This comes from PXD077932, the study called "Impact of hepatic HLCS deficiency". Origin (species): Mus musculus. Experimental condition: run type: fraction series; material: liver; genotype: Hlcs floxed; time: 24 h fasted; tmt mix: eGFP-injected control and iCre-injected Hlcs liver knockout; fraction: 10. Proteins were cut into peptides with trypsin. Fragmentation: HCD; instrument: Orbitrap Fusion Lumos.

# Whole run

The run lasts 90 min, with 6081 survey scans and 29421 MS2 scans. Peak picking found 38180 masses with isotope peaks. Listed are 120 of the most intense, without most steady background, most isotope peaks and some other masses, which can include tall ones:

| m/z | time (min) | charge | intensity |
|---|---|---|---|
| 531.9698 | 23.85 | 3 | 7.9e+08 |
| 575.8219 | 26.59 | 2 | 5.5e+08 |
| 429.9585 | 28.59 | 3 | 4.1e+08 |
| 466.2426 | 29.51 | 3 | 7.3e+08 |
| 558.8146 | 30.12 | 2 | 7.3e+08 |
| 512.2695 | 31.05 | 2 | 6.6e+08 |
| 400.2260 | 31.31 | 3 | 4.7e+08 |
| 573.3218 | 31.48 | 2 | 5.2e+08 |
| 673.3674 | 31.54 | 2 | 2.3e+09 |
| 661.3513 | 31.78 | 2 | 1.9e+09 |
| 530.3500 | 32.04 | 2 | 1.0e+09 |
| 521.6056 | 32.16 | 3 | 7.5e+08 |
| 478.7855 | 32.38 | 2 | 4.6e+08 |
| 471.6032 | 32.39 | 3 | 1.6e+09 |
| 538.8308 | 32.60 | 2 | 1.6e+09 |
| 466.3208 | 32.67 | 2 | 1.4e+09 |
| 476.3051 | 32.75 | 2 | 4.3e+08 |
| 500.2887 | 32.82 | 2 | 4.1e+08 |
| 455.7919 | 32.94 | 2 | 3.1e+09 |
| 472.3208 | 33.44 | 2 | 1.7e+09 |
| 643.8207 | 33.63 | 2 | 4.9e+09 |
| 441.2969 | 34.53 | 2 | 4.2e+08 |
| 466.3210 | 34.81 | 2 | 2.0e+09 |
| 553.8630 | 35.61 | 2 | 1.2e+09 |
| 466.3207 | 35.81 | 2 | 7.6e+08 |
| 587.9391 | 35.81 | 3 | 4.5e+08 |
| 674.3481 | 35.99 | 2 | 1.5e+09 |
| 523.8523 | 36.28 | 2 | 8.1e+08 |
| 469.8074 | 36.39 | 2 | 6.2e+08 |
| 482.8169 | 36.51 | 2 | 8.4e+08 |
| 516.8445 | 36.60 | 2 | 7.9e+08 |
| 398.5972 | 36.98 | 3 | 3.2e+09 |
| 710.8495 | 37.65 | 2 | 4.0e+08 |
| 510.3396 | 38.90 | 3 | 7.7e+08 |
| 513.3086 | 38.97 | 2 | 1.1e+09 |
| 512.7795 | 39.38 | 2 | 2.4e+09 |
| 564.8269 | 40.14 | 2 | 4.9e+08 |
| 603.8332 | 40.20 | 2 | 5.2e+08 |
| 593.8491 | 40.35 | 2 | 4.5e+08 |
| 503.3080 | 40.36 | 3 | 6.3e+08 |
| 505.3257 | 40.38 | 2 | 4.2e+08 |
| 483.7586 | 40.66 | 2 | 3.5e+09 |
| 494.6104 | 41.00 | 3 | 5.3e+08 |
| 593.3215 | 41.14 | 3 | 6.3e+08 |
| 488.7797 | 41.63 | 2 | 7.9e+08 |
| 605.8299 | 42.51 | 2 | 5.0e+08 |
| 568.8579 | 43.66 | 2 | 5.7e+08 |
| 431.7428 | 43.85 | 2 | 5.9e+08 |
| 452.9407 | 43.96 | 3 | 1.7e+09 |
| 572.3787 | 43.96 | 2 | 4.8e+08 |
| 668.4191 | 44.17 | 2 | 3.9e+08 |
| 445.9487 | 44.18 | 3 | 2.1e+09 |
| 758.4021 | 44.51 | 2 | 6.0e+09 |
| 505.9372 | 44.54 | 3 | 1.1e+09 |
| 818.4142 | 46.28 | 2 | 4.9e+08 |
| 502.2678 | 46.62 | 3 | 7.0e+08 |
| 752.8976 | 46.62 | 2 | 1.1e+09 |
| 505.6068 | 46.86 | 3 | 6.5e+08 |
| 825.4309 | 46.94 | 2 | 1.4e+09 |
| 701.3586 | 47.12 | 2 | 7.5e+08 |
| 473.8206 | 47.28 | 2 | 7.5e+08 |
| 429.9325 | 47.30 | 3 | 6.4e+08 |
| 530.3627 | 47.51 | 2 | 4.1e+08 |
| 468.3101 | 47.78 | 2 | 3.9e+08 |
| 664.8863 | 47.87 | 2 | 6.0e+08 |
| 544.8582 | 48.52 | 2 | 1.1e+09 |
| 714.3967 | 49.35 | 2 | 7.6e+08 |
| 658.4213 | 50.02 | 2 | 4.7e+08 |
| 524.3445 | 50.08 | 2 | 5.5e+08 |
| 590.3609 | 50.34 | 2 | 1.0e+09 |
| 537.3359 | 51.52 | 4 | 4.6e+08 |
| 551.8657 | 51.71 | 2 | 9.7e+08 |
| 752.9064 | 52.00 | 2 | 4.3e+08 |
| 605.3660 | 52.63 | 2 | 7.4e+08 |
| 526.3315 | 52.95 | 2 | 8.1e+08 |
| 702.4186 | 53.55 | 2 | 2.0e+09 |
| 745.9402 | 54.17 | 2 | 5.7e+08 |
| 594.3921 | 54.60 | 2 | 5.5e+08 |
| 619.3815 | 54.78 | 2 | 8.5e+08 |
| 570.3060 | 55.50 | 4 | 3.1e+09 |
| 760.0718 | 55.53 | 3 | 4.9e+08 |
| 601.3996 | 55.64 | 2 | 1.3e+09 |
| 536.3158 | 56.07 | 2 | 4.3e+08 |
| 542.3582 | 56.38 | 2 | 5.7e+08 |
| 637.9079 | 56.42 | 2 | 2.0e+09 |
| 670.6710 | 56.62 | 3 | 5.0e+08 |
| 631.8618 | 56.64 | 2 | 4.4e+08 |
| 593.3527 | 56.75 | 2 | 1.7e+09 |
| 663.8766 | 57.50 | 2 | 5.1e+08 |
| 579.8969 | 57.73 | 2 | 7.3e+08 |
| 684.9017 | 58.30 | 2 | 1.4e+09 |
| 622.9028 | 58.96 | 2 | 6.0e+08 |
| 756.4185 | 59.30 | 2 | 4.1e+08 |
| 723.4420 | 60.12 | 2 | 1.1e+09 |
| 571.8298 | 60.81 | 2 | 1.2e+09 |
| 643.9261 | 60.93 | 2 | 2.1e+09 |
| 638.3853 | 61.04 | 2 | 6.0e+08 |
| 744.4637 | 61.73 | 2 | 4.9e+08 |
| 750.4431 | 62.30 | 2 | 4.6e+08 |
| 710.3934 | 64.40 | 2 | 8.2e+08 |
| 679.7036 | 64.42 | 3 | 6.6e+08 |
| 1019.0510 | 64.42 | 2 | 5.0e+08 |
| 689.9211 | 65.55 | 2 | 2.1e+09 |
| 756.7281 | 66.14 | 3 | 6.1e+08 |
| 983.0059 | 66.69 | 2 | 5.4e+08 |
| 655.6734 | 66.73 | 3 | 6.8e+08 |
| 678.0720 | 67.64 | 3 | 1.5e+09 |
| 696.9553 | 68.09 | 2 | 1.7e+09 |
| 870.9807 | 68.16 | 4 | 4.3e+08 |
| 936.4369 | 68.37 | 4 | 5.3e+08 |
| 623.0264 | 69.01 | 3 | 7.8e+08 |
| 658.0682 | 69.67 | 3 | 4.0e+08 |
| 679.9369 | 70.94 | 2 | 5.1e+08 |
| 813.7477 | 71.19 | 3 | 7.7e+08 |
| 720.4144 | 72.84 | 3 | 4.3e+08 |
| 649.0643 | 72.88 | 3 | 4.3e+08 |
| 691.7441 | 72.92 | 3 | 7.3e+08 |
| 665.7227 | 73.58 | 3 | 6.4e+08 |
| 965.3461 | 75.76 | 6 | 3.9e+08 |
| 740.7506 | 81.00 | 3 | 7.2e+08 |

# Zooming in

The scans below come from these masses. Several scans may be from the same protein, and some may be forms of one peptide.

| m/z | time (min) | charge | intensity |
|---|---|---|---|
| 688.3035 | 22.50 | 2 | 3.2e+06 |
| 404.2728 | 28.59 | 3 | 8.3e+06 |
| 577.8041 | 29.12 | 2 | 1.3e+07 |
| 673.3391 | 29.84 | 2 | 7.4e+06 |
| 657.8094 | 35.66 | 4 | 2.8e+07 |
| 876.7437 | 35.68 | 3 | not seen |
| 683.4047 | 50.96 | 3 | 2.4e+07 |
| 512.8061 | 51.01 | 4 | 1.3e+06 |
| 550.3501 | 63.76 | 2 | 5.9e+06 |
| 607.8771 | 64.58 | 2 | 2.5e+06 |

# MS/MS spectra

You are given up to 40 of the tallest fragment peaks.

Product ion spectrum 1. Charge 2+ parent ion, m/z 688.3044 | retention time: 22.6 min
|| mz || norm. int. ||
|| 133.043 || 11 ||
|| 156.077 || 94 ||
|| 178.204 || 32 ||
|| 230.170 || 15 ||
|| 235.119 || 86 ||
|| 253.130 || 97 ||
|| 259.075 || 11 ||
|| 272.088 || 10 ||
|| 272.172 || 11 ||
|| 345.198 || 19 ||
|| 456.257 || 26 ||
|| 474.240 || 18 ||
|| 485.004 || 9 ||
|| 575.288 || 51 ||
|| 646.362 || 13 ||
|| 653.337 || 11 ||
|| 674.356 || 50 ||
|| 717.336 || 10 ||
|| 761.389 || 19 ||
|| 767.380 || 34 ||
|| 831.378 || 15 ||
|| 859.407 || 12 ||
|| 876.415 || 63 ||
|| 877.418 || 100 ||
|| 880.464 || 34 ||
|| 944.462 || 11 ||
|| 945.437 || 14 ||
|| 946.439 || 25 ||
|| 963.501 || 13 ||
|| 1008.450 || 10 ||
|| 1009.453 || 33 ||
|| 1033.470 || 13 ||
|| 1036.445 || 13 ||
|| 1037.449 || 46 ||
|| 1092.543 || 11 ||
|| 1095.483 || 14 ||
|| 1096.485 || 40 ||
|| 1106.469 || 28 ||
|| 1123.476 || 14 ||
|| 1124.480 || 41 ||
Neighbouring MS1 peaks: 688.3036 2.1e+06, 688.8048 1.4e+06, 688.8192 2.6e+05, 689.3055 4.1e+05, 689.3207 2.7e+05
Putative peptide: [TMT6plex]-DETVSDC[Carbamidomethyl]SPH (0.99)
Fragment annotation:
imm. C(cam): 133.043
y1: 156.077
cleaved tag: 230.170
y2-H2O: 235.119
y2: 253.130
b1: 345.198
b2: 474.240
b3: 575.288
a4: 646.362
b4: 674.356
b5: 761.389
b6: 876.415
a7: 1008.450
b7: 1036.445
a8: 1095.483
b8: 1123.476

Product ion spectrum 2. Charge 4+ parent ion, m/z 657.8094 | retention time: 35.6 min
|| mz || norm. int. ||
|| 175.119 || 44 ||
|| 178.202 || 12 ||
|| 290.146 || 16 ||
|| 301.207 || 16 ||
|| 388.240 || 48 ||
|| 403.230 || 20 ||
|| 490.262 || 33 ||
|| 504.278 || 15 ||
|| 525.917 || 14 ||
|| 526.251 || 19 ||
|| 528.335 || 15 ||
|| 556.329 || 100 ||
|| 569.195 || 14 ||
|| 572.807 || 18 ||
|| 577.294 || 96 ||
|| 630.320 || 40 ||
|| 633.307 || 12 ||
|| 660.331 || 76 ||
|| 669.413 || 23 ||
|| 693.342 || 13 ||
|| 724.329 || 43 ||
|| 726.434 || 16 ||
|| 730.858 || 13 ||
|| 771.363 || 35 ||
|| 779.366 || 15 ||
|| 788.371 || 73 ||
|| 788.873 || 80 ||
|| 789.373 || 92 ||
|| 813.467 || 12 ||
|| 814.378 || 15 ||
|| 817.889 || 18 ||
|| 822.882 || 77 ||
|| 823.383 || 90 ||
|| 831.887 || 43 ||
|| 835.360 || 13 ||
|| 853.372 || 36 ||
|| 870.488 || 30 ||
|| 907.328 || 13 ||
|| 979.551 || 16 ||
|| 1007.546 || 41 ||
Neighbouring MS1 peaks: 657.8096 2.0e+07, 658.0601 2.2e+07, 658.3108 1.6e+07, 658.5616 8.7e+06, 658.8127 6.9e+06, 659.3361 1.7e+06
Putative peptide: [TMT6plex]-ASPALGSGHHDGSGDSLEM[Oxidation]SSLDR (0.99)
Fragment annotation:
y1: 175.119
y2: 290.146
b1: 301.207
b2: 388.240
y3: 403.230
y4: 490.262
b9(2+): 504.278
b15(3+): 525.917
b15(3+) iso1: 526.251
a4: 528.335
b4: 556.329
b10(2+): 572.807
y5: 577.294
b11(2+): 630.320
y6-CH4SO: 660.331
b5: 669.413
b13-H2O(2+): 693.342
y6: 724.329
b6: 726.434
b14(2+): 730.858
b15-H2O(2+): 779.366
b15(2+): 788.371
b15(2+) iso1: 788.873
y7-CH4SO: 789.373
b7: 813.467
b16-H2O(2+): 822.882
b16-H2O(2+) iso1: 823.383
b16(2+): 831.887
y7-H2O: 835.360
y7: 853.372
b8: 870.488
a9: 979.551
b9: 1007.546

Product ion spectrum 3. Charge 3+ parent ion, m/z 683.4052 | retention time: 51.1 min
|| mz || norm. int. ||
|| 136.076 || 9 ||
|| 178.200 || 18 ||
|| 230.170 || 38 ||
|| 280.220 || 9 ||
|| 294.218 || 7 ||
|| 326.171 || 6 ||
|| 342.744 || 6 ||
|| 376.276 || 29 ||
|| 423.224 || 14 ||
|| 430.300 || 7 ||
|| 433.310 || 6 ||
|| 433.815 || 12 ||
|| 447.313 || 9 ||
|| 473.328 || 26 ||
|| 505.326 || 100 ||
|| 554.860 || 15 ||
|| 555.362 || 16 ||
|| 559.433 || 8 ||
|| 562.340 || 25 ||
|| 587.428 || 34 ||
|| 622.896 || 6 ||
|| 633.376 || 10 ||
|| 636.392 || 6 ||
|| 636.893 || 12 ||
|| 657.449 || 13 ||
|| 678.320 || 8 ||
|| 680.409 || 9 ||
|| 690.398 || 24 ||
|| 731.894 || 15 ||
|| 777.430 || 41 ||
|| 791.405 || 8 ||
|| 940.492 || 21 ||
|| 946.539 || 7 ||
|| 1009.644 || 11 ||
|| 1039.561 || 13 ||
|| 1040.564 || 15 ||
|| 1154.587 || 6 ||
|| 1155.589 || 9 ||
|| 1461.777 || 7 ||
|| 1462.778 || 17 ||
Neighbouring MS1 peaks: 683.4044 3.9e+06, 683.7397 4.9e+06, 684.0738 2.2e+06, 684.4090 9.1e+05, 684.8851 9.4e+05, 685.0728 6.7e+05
Putative peptide: [TMT6plex]-K[TMT6plex]PPIDVYSGAGEK[TMT6plex] (0.99)
Fragment annotation:
imm. Y: 136.076
cleaved tag: 230.170
b1(2+): 294.218
int. PID: 326.171
b2(2+): 342.744
y1: 376.276
int. PPID: 423.224
b6(2+): 554.860
b6(2+) iso1: 555.362
a1: 559.433
y3: 562.340
b1: 587.428
y4: 633.376
b7(2+): 636.392
y5: 690.398
y6: 777.430
y7: 940.492
b5: 1009.644
y8: 1039.561
y8 iso1: 1040.564
y9: 1154.587
y9 iso1: 1155.589
y12: 1461.777

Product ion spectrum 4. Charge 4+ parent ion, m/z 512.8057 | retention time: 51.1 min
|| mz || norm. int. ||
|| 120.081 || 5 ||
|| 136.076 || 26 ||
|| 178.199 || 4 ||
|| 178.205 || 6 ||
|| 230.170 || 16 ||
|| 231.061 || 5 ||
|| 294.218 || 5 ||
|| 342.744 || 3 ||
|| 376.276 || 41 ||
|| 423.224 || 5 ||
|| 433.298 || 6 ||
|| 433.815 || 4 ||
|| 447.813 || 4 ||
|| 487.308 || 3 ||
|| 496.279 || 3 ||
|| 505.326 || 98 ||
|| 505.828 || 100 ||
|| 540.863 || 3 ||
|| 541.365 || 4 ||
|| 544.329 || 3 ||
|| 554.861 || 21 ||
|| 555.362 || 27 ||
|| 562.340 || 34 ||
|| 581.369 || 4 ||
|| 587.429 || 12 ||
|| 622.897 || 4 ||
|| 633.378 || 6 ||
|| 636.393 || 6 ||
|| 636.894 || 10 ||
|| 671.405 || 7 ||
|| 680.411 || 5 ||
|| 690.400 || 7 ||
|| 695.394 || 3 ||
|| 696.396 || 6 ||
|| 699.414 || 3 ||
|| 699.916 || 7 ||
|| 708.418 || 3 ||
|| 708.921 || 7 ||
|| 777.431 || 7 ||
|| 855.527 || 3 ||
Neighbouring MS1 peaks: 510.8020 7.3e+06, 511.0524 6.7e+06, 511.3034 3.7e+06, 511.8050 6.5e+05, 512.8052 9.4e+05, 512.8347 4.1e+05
The same neutral mass as scan 3, at another charge and at about the same time. Shared peaks include scan 3's b2(2+), b6(2+), b7(2+), y1, y3, y4, y5 and y6.
Putative peptide: [TMT6plex]-K[TMT6plex]PPIDVYSGAGEK[TMT6plex] (0.99)
Fragment annotation:
imm. Y: 136.076
cleaved tag: 230.170
b1(2+): 294.218
b2(2+): 342.744
y1: 376.276
int. PPID: 423.224
b4(2+): 447.813
y2-H2O: 487.308
y3-H2O: 544.329
b6(2+): 554.861
b6(2+) iso1: 555.362
y3: 562.340
b1: 587.429
y4: 633.378
b7(2+): 636.393
y5: 690.400
b9-H2O(2+): 699.414
b9(2+): 708.418
y6: 777.431

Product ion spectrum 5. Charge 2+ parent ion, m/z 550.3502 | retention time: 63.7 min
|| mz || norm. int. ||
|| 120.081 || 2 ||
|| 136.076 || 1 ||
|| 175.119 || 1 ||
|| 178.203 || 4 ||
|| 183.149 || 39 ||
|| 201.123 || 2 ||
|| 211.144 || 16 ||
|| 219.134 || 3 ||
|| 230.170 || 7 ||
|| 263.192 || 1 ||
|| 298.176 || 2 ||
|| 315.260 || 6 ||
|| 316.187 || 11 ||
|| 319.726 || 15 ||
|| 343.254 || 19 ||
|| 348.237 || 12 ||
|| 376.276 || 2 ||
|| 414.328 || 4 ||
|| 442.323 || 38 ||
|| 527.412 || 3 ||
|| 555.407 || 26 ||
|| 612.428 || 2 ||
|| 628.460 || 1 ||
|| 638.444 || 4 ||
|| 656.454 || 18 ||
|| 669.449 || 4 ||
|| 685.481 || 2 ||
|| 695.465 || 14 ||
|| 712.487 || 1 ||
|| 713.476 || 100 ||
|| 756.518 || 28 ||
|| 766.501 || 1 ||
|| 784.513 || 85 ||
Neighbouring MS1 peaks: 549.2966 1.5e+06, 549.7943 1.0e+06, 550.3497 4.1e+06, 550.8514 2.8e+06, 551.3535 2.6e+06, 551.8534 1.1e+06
Putative peptide: [TMT6plex]-LVITGAPIS (0.99)
Fragment annotation:
int. PI-CO: 183.149
y2-H2O: 201.123
int. PI: 211.144
y2: 219.134
cleaved tag: 230.170
y3-H2O: 298.176
a1: 315.260
y3: 316.187
b1: 343.254
a2: 414.328
b2: 442.323
a3: 527.412
b3: 555.407
a4: 628.460
b4-H2O: 638.444
b4: 656.454
a5: 685.481
b5-H2O: 695.465
b5: 713.476
a6: 756.518
b6-H2O: 766.501
b6: 784.513

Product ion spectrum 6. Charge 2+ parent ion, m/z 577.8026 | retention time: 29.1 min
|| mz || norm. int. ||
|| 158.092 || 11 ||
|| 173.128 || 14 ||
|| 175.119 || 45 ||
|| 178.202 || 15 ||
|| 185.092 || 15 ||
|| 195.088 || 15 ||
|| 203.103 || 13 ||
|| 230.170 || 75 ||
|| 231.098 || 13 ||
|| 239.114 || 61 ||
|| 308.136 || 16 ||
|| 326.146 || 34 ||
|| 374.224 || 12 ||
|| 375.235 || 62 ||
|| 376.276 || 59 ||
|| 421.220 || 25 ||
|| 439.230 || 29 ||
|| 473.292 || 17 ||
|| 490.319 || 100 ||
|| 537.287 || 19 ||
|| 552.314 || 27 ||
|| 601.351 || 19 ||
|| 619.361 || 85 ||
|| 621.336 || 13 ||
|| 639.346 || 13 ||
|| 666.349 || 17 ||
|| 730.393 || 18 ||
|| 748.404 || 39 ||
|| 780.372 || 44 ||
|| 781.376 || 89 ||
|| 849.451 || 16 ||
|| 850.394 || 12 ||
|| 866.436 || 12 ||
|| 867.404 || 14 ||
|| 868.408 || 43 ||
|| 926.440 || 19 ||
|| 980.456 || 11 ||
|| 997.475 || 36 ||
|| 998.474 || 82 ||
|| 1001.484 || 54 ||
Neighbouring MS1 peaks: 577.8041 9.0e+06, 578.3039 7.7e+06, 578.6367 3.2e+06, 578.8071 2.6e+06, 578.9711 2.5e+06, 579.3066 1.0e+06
Putative peptide: [TMT6plex]-GSYQDSLR (0.99)
Fragment annotation:
y1-NH3: 158.092
y1: 175.119
cleaved tag: 230.170
b2: 374.224
y3: 375.235
b3: 537.287
b5: 780.372
b6: 867.404
y7: 868.408

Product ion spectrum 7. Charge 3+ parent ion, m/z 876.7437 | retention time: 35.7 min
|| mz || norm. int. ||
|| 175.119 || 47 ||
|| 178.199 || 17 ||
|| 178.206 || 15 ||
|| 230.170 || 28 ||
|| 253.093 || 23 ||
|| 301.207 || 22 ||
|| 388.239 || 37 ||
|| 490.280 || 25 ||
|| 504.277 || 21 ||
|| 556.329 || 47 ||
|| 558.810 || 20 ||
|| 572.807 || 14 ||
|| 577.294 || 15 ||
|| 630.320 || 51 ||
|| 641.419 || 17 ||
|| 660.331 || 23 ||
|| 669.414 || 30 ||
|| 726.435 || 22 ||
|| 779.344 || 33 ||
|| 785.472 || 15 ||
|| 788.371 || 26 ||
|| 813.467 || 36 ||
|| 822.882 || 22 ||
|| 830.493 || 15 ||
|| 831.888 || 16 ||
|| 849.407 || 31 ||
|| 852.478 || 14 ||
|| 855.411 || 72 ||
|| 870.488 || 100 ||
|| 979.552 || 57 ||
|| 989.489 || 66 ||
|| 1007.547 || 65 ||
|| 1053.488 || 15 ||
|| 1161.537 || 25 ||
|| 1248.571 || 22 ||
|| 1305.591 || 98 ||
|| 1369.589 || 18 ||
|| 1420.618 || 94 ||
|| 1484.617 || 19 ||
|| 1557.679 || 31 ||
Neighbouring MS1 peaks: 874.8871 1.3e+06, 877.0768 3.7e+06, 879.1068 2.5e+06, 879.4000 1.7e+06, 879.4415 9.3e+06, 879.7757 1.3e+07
The same neutral mass as scan 2, in a different charge state and at about the same time. Shared peaks include that scan's b9, b9(2+), b10(2+), b11(2+), b15(2+), b16(2+), y1 and y5.
Putative peptide: [TMT6plex]-ASPALGSGHHDGSGDSLEM[Oxidation]SSLDR (0.99)
Fragment annotation:
y1: 175.119
cleaved tag: 230.170
int. HD: 253.093
b1: 301.207
b2: 388.239
b9(2+): 504.277
b4: 556.329
b10(2+): 572.807
y5: 577.294
b11(2+): 630.320
a5: 641.419
y6-CH4SO: 660.331
b5: 669.414
b6: 726.435
a7: 785.472
b15(2+): 788.371
b7: 813.467
b16-H2O(2+): 822.882
b16(2+): 831.888
b8-H2O: 852.478
precursor-CH4SO(3+): 855.411
b8: 870.488
a9: 979.552
y9-CH4SO: 989.489
b9: 1007.547
y9: 1053.488
y11-CH4SO: 1161.537
y12-CH4SO: 1248.571
y13-CH4SO: 1305.591
y13: 1369.589
y14-CH4SO: 1420.618
y14: 1484.617
y15-CH4SO: 1557.679

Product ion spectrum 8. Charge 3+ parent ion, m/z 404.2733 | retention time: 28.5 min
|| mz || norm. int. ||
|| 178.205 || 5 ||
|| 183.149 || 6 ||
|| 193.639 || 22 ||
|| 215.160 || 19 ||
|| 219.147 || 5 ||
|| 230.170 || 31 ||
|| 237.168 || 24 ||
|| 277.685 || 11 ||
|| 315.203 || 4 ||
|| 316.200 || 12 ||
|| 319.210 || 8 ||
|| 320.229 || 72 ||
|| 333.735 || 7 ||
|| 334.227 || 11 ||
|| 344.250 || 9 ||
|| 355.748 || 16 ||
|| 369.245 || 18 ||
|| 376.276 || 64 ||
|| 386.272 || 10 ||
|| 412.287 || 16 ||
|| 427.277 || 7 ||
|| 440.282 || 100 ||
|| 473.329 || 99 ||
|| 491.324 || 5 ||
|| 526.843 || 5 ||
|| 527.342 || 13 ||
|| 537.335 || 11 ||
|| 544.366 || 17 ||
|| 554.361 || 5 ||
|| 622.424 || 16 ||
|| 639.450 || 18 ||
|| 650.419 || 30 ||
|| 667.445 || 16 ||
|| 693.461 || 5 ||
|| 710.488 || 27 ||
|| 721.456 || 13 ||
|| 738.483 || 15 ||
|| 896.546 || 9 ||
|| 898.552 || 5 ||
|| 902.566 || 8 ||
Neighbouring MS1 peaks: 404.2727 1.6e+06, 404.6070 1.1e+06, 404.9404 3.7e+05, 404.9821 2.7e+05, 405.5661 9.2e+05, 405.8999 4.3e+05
Putative peptide: [TMT6plex]-RAPLAPK[TMT6plex] (0.99)
Fragment annotation:
b1(2+): 193.639
cleaved tag: 230.170
y2(2+): 237.168
b3(2+): 277.685
b4(2+): 334.227
y5-NH3(2+): 369.245
y1: 376.276
b1: 386.272
b2-NH3: 440.282
y2: 473.329
y3-NH3: 527.342
b3-NH3: 537.335
y3: 544.366
b3: 554.361
a4: 639.450
b4-NH3: 650.419
b4: 667.445
a5: 710.488
b5-NH3: 721.456
b5: 738.483

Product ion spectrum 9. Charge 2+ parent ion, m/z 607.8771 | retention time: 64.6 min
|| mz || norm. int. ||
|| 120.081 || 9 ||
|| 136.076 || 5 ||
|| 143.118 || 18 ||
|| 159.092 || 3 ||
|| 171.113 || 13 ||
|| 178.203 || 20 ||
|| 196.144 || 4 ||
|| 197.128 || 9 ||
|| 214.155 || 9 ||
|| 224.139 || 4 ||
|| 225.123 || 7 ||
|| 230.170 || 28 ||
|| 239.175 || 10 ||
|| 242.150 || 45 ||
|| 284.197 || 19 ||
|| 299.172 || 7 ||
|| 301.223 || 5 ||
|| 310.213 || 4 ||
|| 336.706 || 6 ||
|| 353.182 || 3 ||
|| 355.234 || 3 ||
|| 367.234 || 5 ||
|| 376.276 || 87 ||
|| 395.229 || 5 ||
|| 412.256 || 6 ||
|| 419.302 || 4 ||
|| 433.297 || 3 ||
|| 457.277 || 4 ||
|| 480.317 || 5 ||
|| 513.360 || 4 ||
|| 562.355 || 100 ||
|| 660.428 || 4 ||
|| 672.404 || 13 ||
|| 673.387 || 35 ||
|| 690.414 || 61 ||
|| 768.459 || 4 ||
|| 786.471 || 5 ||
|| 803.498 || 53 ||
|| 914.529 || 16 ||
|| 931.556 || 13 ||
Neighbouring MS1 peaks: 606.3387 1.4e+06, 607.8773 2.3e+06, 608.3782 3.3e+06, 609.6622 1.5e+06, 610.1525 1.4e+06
Putative peptide: GLLQLQWK[TMT6plex] (0.99)
Fragment annotation:
a2: 143.118
imm. W: 159.092
b2: 171.113
int. LQ-CO: 214.155
cleaved tag: 230.170
int. LQ: 242.150
b3: 284.197
int. LLQ: 355.234
y1: 376.276
b4-NH3: 395.229
b4: 412.256
y2: 562.355
y3-H2O: 672.404
y3-NH3: 673.387
y3: 690.414
y4-NH3: 786.471
y4: 803.498
y5-NH3: 914.529
y5: 931.556

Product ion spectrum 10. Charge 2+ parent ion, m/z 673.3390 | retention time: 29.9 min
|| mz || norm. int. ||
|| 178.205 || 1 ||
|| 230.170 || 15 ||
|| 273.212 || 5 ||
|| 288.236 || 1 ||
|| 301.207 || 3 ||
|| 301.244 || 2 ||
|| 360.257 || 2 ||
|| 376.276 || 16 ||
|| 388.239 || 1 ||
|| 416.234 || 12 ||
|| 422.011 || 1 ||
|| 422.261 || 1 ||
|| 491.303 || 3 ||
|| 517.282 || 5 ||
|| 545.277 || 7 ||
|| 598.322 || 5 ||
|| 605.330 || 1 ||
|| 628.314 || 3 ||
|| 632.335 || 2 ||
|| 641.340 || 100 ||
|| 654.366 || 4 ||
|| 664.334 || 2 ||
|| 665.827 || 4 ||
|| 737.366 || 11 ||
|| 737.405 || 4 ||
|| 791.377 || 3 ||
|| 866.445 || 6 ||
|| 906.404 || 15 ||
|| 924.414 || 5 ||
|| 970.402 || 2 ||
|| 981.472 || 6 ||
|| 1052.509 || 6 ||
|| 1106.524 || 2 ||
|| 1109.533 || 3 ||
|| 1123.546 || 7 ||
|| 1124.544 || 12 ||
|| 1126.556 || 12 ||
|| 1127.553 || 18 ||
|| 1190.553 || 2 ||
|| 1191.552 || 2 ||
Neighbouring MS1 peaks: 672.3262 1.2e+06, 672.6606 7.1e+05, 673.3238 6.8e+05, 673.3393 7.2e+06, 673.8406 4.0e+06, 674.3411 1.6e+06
Putative peptide: [TMT6plex]-ADEM[Oxidation]YDK[TMT6plex] (0.99)
Fragment annotation:
cleaved tag: 230.170
a1: 273.212
b1: 301.207
y1: 376.276
a2: 388.239
b2: 416.234
y2: 491.303
a3: 517.282
b3: 545.277
b4-CH4SO: 628.314
precursor-CH4SO(2+): 641.340
y3: 654.366
precursor-H2O(2+): 664.334
y4-CH4SO: 737.405
b5-CH4SO: 791.377
y5-CH4SO: 866.445
b6-CH4SO: 906.404
b6: 970.402
y6-CH4SO: 981.472

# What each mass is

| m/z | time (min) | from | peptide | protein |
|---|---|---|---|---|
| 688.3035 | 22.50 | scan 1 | [TMT6plex]-DETVSDC[Carbamidomethyl]SPH | Capzb |
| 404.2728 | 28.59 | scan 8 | [TMT6plex]-RAPLAPK[TMT6plex] | Aass |
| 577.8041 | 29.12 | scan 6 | [TMT6plex]-GSYQDSLR | Abcb11 |
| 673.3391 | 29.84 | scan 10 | [TMT6plex]-ADEM[Oxidation]YDK[TMT6plex] | Tomm70 |
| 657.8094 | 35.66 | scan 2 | [TMT6plex]-ASPALGSGHHDGSGDSLEM[Oxidation]SSLDR | Tomm70 |
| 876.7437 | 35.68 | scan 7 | [TMT6plex]-ASPALGSGHHDGSGDSLEM[Oxidation]SSLDR | Tomm70 |
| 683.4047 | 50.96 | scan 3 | [TMT6plex]-K[TMT6plex]PPIDVYSGAGEK[TMT6plex] | Abcb11 |
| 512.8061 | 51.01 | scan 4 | [TMT6plex]-K[TMT6plex]PPIDVYSGAGEK[TMT6plex] | Abcb11 |
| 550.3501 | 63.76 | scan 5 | [TMT6plex]-LVITGAPIS | Abcb11 |
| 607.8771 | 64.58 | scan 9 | GLLQLQWK[TMT6plex] | Tomm70 |

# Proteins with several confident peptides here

- Scans 2, 7, 9 and 10: 3 peptides of Mitochondrial import receptor subunit TOM70 (Tomm70, Q9CZW5). These scans cover residues 93-116, 498-504 and 520-527 of its 611 residues.
- Scans 3, 4, 5 and 6: 3 peptides of Bile salt export pump (Abcb11, Q9QY30). These scans cover residues 687-694, 1058-1070 and 1313-1321 of its 1321 residues.